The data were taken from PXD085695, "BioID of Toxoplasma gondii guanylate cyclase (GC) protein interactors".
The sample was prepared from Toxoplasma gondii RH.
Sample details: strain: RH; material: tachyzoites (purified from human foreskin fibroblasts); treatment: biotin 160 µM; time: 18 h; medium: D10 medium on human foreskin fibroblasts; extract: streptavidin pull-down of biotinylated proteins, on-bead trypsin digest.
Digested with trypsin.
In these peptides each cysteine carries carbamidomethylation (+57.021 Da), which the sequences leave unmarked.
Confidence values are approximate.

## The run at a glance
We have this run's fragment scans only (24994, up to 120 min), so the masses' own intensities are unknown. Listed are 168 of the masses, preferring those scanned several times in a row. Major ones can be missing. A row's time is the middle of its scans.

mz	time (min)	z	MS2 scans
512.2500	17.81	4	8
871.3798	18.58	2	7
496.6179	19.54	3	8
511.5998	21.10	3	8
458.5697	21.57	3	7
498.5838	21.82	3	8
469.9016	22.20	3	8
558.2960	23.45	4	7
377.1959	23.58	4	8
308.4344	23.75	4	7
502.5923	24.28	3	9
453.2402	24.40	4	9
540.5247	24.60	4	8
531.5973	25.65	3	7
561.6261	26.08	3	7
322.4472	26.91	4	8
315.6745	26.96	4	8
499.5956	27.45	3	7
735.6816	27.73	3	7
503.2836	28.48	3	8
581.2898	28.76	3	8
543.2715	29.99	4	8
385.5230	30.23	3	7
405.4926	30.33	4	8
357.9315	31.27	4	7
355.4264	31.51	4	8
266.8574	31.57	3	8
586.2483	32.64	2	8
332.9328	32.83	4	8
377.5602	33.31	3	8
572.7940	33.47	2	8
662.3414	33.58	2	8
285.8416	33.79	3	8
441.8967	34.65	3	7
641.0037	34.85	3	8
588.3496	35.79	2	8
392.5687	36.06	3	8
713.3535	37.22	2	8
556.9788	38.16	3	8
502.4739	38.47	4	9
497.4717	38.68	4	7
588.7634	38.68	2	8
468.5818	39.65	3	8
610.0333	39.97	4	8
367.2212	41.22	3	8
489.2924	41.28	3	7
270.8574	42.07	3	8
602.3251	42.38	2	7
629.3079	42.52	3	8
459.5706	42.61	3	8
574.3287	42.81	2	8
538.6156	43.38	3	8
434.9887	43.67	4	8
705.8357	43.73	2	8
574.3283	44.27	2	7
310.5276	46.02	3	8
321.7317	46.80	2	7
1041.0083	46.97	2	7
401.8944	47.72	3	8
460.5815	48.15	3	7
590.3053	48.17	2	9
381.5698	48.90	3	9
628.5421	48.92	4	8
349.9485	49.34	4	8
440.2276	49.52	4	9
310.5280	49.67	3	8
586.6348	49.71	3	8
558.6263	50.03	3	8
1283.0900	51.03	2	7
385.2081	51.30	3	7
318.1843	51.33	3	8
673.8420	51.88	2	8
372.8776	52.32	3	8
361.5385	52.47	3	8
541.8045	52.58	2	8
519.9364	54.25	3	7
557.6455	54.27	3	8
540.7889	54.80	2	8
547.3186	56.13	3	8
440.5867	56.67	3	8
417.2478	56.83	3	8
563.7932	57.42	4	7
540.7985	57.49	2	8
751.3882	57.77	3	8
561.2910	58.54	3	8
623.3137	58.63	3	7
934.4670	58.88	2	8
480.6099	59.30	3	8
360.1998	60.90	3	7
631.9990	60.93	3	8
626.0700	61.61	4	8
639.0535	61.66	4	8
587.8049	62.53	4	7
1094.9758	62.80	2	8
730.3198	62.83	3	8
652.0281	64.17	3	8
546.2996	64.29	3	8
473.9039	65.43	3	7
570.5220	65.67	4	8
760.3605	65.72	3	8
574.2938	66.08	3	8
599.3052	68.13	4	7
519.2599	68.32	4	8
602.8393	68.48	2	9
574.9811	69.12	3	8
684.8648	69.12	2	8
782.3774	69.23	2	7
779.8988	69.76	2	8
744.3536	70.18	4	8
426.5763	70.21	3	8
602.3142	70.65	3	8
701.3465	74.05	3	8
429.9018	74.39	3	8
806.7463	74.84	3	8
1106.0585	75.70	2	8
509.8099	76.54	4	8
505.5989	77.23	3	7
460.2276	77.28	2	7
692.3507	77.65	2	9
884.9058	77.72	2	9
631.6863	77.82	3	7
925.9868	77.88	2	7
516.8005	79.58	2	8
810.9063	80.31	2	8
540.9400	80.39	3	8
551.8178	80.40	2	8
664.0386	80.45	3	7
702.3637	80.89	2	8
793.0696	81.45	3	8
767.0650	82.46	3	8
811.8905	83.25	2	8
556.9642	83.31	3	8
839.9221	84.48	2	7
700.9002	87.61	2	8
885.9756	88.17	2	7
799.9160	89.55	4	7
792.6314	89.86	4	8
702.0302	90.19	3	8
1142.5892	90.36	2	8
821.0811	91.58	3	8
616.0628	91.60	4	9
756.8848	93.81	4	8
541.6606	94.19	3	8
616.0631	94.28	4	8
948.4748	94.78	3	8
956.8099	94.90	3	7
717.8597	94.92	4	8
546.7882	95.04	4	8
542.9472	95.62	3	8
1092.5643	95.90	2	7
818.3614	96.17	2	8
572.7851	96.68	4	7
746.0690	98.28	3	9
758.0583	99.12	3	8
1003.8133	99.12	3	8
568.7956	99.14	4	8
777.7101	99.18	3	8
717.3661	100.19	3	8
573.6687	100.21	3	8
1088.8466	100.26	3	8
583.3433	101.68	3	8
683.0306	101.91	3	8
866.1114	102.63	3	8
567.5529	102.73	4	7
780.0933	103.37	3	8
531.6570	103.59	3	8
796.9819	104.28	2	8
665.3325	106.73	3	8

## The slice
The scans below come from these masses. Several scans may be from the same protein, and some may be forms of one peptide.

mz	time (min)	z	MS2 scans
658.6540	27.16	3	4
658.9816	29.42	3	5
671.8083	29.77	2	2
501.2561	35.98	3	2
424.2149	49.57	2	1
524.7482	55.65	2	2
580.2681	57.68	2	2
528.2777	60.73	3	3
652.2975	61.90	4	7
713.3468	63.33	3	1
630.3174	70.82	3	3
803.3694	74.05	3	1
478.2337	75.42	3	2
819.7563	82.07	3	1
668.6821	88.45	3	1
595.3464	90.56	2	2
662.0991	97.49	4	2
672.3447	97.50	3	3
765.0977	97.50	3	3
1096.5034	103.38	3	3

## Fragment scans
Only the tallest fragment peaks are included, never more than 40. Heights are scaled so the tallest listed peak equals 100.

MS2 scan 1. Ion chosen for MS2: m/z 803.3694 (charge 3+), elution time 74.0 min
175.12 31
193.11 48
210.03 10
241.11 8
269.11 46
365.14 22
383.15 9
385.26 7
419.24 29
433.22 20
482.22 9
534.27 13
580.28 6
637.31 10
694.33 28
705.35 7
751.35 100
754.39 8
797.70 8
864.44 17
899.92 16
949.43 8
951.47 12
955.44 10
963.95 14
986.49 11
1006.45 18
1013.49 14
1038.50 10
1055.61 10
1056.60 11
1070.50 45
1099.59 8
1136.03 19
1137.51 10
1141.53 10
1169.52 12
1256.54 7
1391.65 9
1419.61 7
Sequence: HMNVQCMVSTGGTSLRDDIMR, probability 0.90
Assignments: {"175.12": "y(1)", "419.24": "y(3)", "534.27": "y(4)", "754.39": "y(14)(2+)", "899.92": "y(16)(2+)", "963.95": "y(17)(2+)", "1013.49": "y(18)(2+)", "1070.50": "y(19)(2+)", "1136.03": "y(20)(2+)", "269.11": "b(2)", "383.15": "b(3)", "482.22": "b(4)", "1391.65": "y(13)-NH3", "955.44": "y(17)-NH3(2+)", "365.14": "b(3)-H2O", "241.11": "a(2)", "797.70": "parent-NH3(3+)"}

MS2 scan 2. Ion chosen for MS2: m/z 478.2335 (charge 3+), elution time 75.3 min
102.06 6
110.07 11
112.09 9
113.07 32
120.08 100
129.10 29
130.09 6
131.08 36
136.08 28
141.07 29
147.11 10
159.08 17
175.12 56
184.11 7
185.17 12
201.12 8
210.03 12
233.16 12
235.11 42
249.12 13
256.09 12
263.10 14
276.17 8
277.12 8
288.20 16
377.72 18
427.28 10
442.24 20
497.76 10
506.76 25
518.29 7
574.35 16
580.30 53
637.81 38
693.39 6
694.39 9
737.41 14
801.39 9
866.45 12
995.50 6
Sequence: GTDFEEYFLRR, probability 0.99
Assignments: {"175.12": "y(1)", "377.72": "y(5)(2+)", "442.24": "y(6)(2+)", "506.76": "y(7)(2+)", "580.30": "y(8)(2+)", "637.81": "y(9)(2+)", "159.08": "b(2)", "427.28": "y(3)-NH3", "574.35": "y(4)-NH3", "737.41": "y(5)-NH3", "866.45": "y(6)-NH3", "995.50": "y(7)-NH3", "497.76": "y(7)-H2O(2+)", "141.07": "b(2)-H2O", "256.09": "b(3)-H2O", "131.08": "a(2)", "235.11": "int. DF-CO", "249.12": "int. FE-CO", "263.10": "int. DF", "277.12": "int. FE", "102.06": "Imm-E", "112.09": "Imm-R-NH3", "120.08": "Imm-F", "136.08": "Imm-Y"}

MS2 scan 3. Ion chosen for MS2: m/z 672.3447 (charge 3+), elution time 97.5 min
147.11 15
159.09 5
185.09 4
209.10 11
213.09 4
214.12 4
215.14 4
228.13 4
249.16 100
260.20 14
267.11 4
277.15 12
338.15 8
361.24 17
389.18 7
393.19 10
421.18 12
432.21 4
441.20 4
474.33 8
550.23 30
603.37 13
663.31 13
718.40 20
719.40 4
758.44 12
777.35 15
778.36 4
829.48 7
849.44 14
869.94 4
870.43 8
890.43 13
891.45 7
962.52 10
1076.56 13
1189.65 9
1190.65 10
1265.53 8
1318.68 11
Sequence: YLPDAHEINLMDELTLK, probability 0.99
Assignments: {"147.11": "y(1)", "260.20": "y(2)", "361.24": "y(3)", "474.33": "y(4)", "603.37": "y(5)", "718.40": "y(6)", "849.44": "y(7)", "962.52": "y(8)", "1076.56": "y(9)", "1189.65": "y(10)", "1318.68": "y(11)", "869.94": "y(15)(2+)", "277.15": "b(2)", "249.16": "a(2)", "185.09": "int. PD-CO", "209.10": "int. AH", "213.09": "int. PD", "215.14": "int. LT", "228.13": "int. IN", "267.11": "int. HE", "338.15": "int. AHE", "421.18": "int. PDAH", "550.23": "int. PDAHE", "663.31": "int. PDAHEI", "870.43": "y(15)(2+) isotope", "1190.65": "y(10) isotope"}

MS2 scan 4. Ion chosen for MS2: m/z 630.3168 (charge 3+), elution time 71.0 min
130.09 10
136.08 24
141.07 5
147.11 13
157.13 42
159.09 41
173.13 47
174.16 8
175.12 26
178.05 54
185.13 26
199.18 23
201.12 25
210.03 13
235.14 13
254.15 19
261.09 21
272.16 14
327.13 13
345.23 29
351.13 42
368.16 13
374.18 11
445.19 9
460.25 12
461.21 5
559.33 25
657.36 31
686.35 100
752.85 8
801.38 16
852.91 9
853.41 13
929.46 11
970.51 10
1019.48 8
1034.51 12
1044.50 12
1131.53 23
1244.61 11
Sequence: LASLMELSDKDPEDAVR, probability 0.99
Assignments: {"175.12": "y(1)", "345.23": "y(3)", "460.25": "y(4)", "686.35": "y(6)", "801.38": "y(7)", "929.46": "y(8)", "1044.50": "y(9)", "1131.53": "y(10)", "1244.61": "y(11)", "752.85": "y(13)(2+)", "852.91": "y(15)(2+)", "185.13": "b(2)", "272.16": "b(3)", "254.15": "b(3)-H2O", "157.13": "a(2)", "173.13": "int. SL-CO", "201.12": "int. SL", "261.09": "int. ME", "374.18": "int. LME", "461.21": "int. SLME", "853.41": "y(15)(2+) isotope"}

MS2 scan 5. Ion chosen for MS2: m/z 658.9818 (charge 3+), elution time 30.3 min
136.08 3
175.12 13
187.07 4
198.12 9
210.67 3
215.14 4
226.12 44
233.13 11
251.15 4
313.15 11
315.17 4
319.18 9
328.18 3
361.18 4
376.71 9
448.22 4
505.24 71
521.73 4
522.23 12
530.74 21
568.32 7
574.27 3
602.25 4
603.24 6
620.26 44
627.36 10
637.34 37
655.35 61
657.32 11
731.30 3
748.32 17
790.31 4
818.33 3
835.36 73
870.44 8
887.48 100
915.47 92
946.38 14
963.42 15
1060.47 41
Sequence: RPGLSGSPYPQSQN[Deamidated]GSGER, probability 0.99
Assignments: {"175.12": "y(1)", "361.18": "y(3)", "448.22": "y(4)", "505.24": "y(5)", "620.26": "y(6)", "748.32": "y(7)", "835.36": "y(8)", "963.42": "y(9)", "1060.47": "y(10)", "530.74": "y(10)(2+)", "568.32": "b(6)", "655.35": "b(7)", "328.18": "b(7)(2+)", "376.71": "b(8)(2+)", "915.47": "b(9)", "602.25": "y(6)-H2O", "603.24": "y(6)-NH3", "731.30": "y(7)-NH3", "818.33": "y(8)-NH3", "521.73": "y(10)-H2O(2+)", "522.23": "y(10)-NH3(2+)", "637.34": "b(7)-H2O", "319.18": "b(7)-H2O(2+)", "627.36": "a(7)", "887.48": "a(9)", "187.07": "int. GE", "198.12": "int. PQ-CO", "226.12": "int. PQ", "313.15": "int. PQS", "315.17": "int. GLSG", "136.08": "Imm-Y"}

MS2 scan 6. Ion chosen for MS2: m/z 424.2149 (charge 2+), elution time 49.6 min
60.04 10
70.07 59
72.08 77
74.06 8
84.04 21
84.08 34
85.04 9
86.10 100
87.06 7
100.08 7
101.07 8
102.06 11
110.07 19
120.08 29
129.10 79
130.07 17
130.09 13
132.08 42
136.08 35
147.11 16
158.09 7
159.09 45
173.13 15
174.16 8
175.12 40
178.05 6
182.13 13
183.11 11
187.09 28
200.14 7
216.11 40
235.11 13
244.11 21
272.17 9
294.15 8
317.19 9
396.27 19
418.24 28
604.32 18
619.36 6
Sequence: GWWTAAR, probability 0.98
Assignments: {"175.12": "y(1)", "317.19": "y(3)", "418.24": "y(4)", "604.32": "y(5)", "244.11": "b(2)", "158.09": "y(1)-NH3", "294.15": "y(5)-NH3(2+)", "216.11": "a(2)", "74.06": "Imm-T", "159.09": "Imm-W"}

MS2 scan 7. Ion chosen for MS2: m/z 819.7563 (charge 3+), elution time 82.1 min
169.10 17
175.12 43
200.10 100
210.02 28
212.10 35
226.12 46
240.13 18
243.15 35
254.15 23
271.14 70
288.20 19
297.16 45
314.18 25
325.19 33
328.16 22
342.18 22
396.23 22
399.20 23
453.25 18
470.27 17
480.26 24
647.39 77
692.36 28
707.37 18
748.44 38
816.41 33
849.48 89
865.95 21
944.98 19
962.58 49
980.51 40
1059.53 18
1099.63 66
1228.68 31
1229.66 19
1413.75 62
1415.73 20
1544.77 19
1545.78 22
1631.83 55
Sequence: GAAAAGVASAVSMGQEHLTTPYVLR, probability 0.99
Assignments: {"175.12": "y(1)", "288.20": "y(2)", "647.39": "y(5)", "748.44": "y(6)", "849.48": "y(7)", "962.58": "y(8)", "1099.63": "y(9)", "1228.68": "y(10)", "1413.75": "y(12)", "707.37": "y(12)(2+)", "1544.77": "y(13)", "1631.83": "y(14)", "816.41": "y(14)(2+)", "865.95": "y(15)(2+)", "944.98": "y(17)(2+)", "980.51": "y(18)(2+)", "200.10": "b(3)", "271.14": "b(4)", "342.18": "b(5)", "399.20": "b(6)", "480.26": "b(7)-H2O", "243.15": "a(4)", "314.18": "a(5)", "453.25": "int. HLTT", "1545.78": "y(13) isotope"}

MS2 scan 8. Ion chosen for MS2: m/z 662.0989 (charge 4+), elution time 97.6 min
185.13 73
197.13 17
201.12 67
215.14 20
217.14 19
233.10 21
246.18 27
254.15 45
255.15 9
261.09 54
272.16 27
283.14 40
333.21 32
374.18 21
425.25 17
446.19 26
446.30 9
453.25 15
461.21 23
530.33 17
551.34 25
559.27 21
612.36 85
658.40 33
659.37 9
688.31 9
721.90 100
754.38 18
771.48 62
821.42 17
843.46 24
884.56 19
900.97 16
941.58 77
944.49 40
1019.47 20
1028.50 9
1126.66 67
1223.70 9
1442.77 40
Relative to scan 4, this peptide measures about 756.44 Da heavier. Shared peaks include that scan's b(2) and b(3). Moved by the same mass: that scan's y(6) to 1442.77 (y(13) here).
Sequence: LASLMELSDKDPEDAVRSEILSVK, probability 0.90
Assignments: {"246.18": "y(2)", "333.21": "y(3)", "446.30": "y(4)", "551.34": "y(10)(2+)", "1442.77": "y(13)", "721.90": "y(13)(2+)", "843.46": "y(15)(2+)", "900.97": "y(16)(2+)", "944.49": "y(17)(2+)", "754.38": "y(20)(3+)", "185.13": "b(2)", "272.16": "b(3)", "215.14": "y(4)-NH3(2+)", "254.15": "b(3)-H2O", "374.18": "int. LME", "446.19": "int. SDKD", "461.21": "int. SLME"}

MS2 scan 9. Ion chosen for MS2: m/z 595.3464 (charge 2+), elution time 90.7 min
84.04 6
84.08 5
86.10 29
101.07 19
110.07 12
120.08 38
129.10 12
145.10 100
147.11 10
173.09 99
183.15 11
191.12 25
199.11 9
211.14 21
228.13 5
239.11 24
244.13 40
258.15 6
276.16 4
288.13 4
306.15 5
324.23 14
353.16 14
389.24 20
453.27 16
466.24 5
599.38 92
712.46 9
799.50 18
Sequence: TAAFSIPLLEK, probability 0.99
Assignments: {"147.11": "y(1)", "276.16": "y(2)", "389.24": "y(3)", "599.38": "y(5)", "712.46": "y(6)", "799.50": "y(7)", "173.09": "b(2)", "244.13": "b(3)", "129.10": "y(1)-H2O", "258.15": "y(2)-H2O", "145.10": "a(2)", "183.15": "int. IP-CO", "211.14": "int. IP", "288.13": "int. AFS-H2O", "306.15": "int. AFS", "324.23": "int. IPL", "453.27": "int. PLLE", "84.04": "Imm-E-H2O", "84.08": "Imm-K-NH3", "86.10": "Imm-L/I", "120.08": "Imm-F"}

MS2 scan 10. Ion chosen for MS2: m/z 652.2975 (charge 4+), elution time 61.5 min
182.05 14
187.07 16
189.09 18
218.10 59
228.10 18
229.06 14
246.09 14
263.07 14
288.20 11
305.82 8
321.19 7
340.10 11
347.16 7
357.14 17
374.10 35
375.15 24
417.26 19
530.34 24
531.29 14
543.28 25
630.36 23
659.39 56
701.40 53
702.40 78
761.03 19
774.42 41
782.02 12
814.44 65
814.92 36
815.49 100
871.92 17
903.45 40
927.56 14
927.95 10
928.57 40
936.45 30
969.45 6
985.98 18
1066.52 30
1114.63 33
Sequence: none found

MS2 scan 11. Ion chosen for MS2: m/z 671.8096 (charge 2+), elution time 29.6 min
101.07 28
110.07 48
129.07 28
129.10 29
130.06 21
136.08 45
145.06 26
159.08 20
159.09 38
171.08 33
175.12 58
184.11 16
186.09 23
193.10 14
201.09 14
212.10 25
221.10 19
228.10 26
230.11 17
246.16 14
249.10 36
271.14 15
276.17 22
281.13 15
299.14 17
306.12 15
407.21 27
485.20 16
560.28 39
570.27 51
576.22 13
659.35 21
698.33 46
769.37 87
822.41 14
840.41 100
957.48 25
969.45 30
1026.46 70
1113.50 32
Sequence: AGTSGEAAQYMTR, probability 0.99
Assignments: {"175.12": "y(1)", "276.17": "y(2)", "407.21": "y(3)", "570.27": "y(4)", "698.33": "y(5)", "769.37": "y(6)", "840.41": "y(7)", "969.45": "y(8)", "1026.46": "y(9)", "1113.50": "y(10)", "129.07": "b(2)", "230.11": "b(3)", "212.10": "b(3)-H2O", "299.14": "b(4)-H2O", "485.20": "b(6)-H2O", "101.07": "a(2)", "145.06": "int. SG", "159.08": "int. GT", "201.09": "int. EA", "271.14": "int. AAQ", "136.08": "Imm-Y"}

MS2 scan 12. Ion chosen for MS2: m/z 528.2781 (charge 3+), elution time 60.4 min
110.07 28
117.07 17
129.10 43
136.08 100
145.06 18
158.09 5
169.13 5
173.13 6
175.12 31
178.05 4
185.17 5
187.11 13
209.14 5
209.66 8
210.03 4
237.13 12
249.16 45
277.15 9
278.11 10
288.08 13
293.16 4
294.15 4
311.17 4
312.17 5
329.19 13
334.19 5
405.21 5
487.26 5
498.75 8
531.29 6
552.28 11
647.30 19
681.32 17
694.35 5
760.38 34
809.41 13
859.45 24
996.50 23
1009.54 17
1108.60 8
Sequence: LYNPVHVLCGTPGR, probability 0.99
Assignments: {"175.12": "y(1)", "329.19": "y(3)", "487.26": "y(5)", "647.30": "y(6)", "760.38": "y(7)", "859.45": "y(8)", "996.50": "y(9)", "498.75": "y(9)(2+)", "277.15": "b(2)", "158.09": "y(1)-NH3", "312.17": "y(3)-NH3", "249.16": "a(2)", "209.14": "int. VH-CO", "237.13": "int. VH", "278.11": "int. YN", "311.17": "int. NPV", "334.19": "int. PVH", "110.07": "Imm-H", "136.08": "Imm-Y"}
Probable second peptide in the scan: SGDDVVSLKEYVDR, 3+, precursor 527.93. Ions: b(2) 145.06, y(4) 552.28, y(5) 681.32, y(6) 809.41, y(9) 1108.60

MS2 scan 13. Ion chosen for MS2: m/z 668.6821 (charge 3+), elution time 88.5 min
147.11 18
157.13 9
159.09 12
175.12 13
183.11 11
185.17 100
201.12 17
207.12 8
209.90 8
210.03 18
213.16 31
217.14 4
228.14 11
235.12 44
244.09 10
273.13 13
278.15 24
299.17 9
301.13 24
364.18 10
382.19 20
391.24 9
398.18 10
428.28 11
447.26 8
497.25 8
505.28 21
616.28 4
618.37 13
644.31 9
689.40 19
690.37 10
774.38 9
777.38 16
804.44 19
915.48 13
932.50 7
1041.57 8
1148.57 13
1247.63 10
Sequence: LVFPHYVTDQDAINLMK, probability 0.99
Assignments: {"147.11": "y(1)", "278.15": "y(2)", "391.24": "y(3)", "505.28": "y(4)", "618.37": "y(5)", "689.40": "y(6)", "804.44": "y(7)", "932.50": "y(8)", "1148.57": "y(10)", "1247.63": "y(11)", "774.38": "y(13)(2+)", "213.16": "b(2)", "915.48": "y(8)-NH3", "185.17": "a(2)", "183.11": "int. VT-H2O", "201.12": "int. VT", "207.12": "int. PH-CO", "228.14": "int. IN", "235.12": "int. PH", "244.09": "int. DQ", "273.13": "int. HY-CO", "299.17": "int. AIN", "301.13": "int. HY", "382.19": "int. FPH", "398.18": "int. PHY", "497.25": "int. PHYV"}

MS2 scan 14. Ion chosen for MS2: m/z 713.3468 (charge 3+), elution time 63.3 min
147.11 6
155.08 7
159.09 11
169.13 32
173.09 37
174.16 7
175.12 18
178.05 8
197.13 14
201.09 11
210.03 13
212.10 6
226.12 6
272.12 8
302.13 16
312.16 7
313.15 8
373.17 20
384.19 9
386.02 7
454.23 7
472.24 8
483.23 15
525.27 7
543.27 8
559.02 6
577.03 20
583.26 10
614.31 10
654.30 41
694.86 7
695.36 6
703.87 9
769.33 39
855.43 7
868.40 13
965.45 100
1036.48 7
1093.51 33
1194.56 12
Sequence: TAEAVAASTAATGAPVDATFCR, probability 0.99
Assignments: {"175.12": "y(1)", "583.26": "y(4)", "654.30": "y(5)", "769.33": "y(6)", "868.40": "y(7)", "965.45": "y(8)", "483.23": "y(8)(2+)", "1036.48": "y(9)", "1093.51": "y(10)", "1194.56": "y(11)", "173.09": "b(2)", "302.13": "b(3)", "373.17": "b(4)", "472.24": "b(5)", "543.27": "b(6)", "614.31": "b(7)", "155.08": "b(2)-H2O", "454.23": "b(5)-H2O", "525.27": "b(6)-H2O", "855.43": "b(10)-H2O", "169.13": "int. PV-CO", "197.13": "int. PV", "201.09": "int. AE", "226.12": "int. GAP", "272.12": "int. AEA", "312.16": "int. PVD"}

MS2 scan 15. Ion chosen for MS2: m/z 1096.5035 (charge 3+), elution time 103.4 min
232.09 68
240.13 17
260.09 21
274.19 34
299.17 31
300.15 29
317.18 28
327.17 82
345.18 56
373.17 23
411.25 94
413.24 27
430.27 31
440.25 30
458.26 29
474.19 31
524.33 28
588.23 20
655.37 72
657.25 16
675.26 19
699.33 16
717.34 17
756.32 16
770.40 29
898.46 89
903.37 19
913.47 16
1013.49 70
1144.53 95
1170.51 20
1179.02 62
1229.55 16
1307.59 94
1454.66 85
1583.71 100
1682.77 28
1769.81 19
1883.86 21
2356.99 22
Sequence: SGSLLSGDLTPSSSDNSVEFYMDQDMIHVR, probability 0.99
Assignments: {"274.19": "y(2)", "411.25": "y(3)", "524.33": "y(4)", "655.37": "y(5)", "770.40": "y(6)", "898.46": "y(7)", "1013.49": "y(8)", "1144.53": "y(9)", "1307.59": "y(10)", "1454.66": "y(11)", "1583.71": "y(12)", "1682.77": "y(13)", "1769.81": "y(14)", "1883.86": "y(15)", "1179.02": "y(20)(2+)", "1229.55": "y(21)(2+)", "232.09": "b(3)", "345.18": "b(4)", "458.26": "b(5)", "717.34": "b(8)", "1170.51": "y(20)-NH3(2+)", "327.17": "b(4)-H2O", "440.25": "b(5)-H2O", "699.33": "b(8)-H2O", "913.47": "b(10)-H2O", "317.18": "a(4)", "430.27": "a(5)", "260.09": "int. SGD", "373.17": "int. LSGD", "474.19": "int. PSSSD", "588.23": "int. PSSSDN"}

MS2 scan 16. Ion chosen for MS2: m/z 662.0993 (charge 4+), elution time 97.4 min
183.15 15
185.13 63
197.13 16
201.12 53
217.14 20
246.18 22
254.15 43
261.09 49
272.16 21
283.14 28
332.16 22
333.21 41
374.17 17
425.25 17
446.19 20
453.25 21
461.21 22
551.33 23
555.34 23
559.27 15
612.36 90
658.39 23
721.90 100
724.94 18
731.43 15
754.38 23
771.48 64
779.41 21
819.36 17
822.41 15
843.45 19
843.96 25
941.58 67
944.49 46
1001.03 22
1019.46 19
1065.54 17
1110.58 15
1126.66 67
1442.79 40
Same precursor as scan 8 and at about the same time. The peaks in common include scan 8's y(2), y(3), y(10)(2+), y(13), y(13)(2+), y(15)(2+), y(17)(2+) and y(20)(3+).
Sequence: LASLMELSDKDPEDAVRSEILSVK, probability 0.99
Assignments: {"246.18": "y(2)", "333.21": "y(3)", "551.33": "y(10)(2+)", "1442.79": "y(13)", "721.90": "y(13)(2+)", "779.41": "y(14)(2+)", "843.45": "y(15)(2+)", "944.49": "y(17)(2+)", "1001.03": "y(18)(2+)", "1065.54": "y(19)(2+)", "754.38": "y(20)(3+)", "185.13": "b(2)", "272.16": "b(3)", "254.15": "b(3)-H2O", "332.16": "int. SLM", "374.17": "int. LME", "446.19": "int. SDKD", "461.21": "int. SLME"}

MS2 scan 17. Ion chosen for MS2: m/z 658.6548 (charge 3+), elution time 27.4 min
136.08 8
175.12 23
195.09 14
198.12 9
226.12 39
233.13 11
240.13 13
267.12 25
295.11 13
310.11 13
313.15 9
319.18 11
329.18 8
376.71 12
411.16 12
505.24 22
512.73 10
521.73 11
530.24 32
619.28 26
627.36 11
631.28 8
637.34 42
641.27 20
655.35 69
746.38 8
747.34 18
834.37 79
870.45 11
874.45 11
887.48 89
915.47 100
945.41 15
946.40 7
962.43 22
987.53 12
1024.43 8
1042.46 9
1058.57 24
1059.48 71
Compared with scan 5, the neutral mass is about 0.98 Da lighter. The peaks in common include scan 5's b(7), b(8)(2+), b(9), y(1) and y(5). Shifted by that mass: that scan's y(6) to 619.28, y(7) to 747.34, y(8) to 834.37, y(9) to 962.43, y(10) to 1059.48.
Sequence: RPGLSGSPYPQSQNGSGER, probability 0.99
Assignments: {"175.12": "y(1)", "505.24": "y(5)", "619.28": "y(6)", "747.34": "y(7)", "834.37": "y(8)", "962.43": "y(9)", "1059.48": "y(10)", "530.24": "y(10)(2+)", "655.35": "b(7)", "376.71": "b(8)(2+)", "915.47": "b(9)", "945.41": "y(9)-NH3", "1042.46": "y(10)-NH3", "521.73": "y(10)-NH3(2+)", "637.34": "b(7)-H2O", "319.18": "b(7)-H2O(2+)", "627.36": "a(7)", "887.48": "a(9)", "198.12": "int. PQ-CO", "226.12": "int. PQ", "313.15": "int. PQS", "136.08": "Imm-Y"}

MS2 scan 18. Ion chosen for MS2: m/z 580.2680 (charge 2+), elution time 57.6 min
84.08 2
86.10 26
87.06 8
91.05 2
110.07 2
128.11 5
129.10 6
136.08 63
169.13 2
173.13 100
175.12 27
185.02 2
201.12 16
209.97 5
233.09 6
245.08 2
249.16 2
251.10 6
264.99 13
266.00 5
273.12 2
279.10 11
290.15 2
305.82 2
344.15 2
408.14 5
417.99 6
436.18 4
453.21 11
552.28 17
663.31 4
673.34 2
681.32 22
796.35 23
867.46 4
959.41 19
Sequence: SLYDEVYDR, probability 0.99
Assignments: {"175.12": "y(1)", "290.15": "y(2)", "453.21": "y(3)", "552.28": "y(4)", "681.32": "y(5)", "796.35": "y(6)", "959.41": "y(7)", "201.12": "b(2)", "273.12": "y(2)-NH3", "436.18": "y(3)-NH3", "663.31": "y(5)-H2O", "173.13": "a(2)", "245.08": "int. DE", "251.10": "int. YD-CO", "279.10": "int. YD", "344.15": "int. DEV", "408.14": "int. YDE", "86.10": "Imm-L/I", "136.08": "Imm-Y"}

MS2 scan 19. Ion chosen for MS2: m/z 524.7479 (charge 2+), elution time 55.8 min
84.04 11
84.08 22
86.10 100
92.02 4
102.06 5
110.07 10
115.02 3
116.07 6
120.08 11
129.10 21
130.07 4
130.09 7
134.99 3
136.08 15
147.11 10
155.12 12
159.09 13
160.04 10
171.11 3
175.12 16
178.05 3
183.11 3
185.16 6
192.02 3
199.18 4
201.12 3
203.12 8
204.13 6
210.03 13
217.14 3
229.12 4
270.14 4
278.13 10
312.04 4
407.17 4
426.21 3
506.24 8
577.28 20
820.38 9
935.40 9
Sequence: no reliable match

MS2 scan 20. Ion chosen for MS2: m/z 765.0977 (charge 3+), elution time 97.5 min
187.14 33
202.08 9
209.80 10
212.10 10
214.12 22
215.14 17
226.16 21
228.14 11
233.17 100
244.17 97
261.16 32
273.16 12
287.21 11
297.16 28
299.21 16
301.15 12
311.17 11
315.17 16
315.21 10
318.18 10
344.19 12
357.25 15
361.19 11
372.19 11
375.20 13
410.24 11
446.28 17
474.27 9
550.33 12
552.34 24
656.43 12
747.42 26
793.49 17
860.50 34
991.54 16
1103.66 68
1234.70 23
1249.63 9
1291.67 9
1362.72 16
Sequence: FLGGVTIASGGVMPNVHSVLLPK, probability 0.90
Assignments: {"244.17": "y(2)", "357.25": "y(3)", "656.43": "y(6)", "793.49": "y(7)", "1103.66": "y(10)", "552.34": "y(10)(2+)", "1234.70": "y(11)", "261.16": "b(2)", "318.18": "b(3)", "375.20": "b(4)", "474.27": "b(5)", "226.16": "y(2)-H2O", "233.17": "a(2)", "446.28": "a(5)", "187.14": "int. TI-CO", "202.08": "int. SGG", "212.10": "int. PN", "214.12": "int. NV", "215.14": "int. TI", "228.14": "int. LGG", "301.15": "int. SGGV", "311.17": "int. PNV", "315.17": "int. GGVT"}

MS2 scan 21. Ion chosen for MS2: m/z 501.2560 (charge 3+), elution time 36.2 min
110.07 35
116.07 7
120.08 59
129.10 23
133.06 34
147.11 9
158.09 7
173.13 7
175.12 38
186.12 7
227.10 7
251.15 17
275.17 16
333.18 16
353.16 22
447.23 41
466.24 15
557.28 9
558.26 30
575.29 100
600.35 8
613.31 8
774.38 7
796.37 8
Sequence: SQHLFNSIQNSAR, probability 0.99
Assignments: {"175.12": "y(1)", "333.18": "y(3)", "447.23": "y(4)", "575.29": "y(5)", "353.16": "b(3)", "466.24": "b(4)", "613.31": "b(5)", "158.09": "y(1)-NH3", "557.28": "y(5)-H2O", "558.26": "y(5)-NH3", "796.37": "b(7)-H2O", "251.15": "int. HL", "110.07": "Imm-H", "120.08": "Imm-F"}

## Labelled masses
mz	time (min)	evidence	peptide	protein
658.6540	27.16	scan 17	RPGLSGSPYPQSQNGSGER	RNA helicase (B6K8Y9)
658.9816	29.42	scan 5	RPGLSGSPYPQSQN[Deamidated]GSGER	RNA helicase (B6K8Y9)
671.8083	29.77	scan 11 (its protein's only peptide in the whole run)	AGTSGEAAQYMTR	Pescadillo homolog (B6KF87) (rests on one peptide)
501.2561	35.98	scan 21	SQHLFNSIQNSAR	Eukaryotic translation initiation factor 3 subunit L (B9PFX5)
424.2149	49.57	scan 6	GWWTAAR	CS domain-containing protein (V4ZP12)
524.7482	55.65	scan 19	unknown	-
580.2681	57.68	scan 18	SLYDEVYDR	Eukaryotic translation initiation factor 3 subunit L (B9PFX5)
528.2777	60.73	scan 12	LYNPVHVLCGTPGR	RNA helicase (B6K8Y9)
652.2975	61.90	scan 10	unknown	-
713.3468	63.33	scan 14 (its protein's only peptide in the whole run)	TAEAVAASTAATGAPVDATFCR	dTMP kinase (B9Q3B9) (rests on one peptide)
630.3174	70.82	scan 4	LASLMELSDKDPEDAVR	Eukaryotic translation initiation factor 3 subunit L (B9PFX5)
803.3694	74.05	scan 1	HMNVQCMVSTGGTSLRDDIMR	RNA helicase (B6K8Y9)
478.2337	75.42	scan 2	GTDFEEYFLRR	RNA helicase (B6K8Y9)
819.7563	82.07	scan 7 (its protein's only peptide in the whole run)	GAAAAGVASAVSMGQEHLTTPYVLR	Putative RER1 protein (B9PTC2) (rests on one peptide)
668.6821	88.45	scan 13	LVFPHYVTDQDAINLMK	PKG
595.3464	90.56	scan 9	TAAFSIPLLEK	RNA helicase (B6K8Y9)
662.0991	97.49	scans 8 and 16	LASLMELSDKDPEDAVRSEILSVK	Eukaryotic translation initiation factor 3 subunit L (B9PFX5)
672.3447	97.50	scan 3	YLPDAHEINLMDELTLK	RNA helicase (B6K8Y9)
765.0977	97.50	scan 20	FLGGVTIASGGVMPNVHSVLLPK	Histone H2A (A0A125YX76)
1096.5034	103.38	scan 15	SGSLLSGDLTPSSSDNSVEFYMDQDMIHVR	Eukaryotic translation initiation factor 3 subunit L (B9PFX5)

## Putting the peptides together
- Scans 1, 2, 3, 5, 9, 12 and 17: 6 peptides of RNA helicase (BN1205_097040, B6K8Y9). These scans cover residues 9-27, 101-111, 153-163, 196-230 and 296-312 of its 475 residues.
- Scans 4, 8, 15, 16, 18 and 21: 5 peptides of Eukaryotic translation initiation factor 3 subunit L (BN1205_020700, B9PFX5). These scans cover residues 80-88, 496-519, 529-558 and 577-589 of its 639 residues.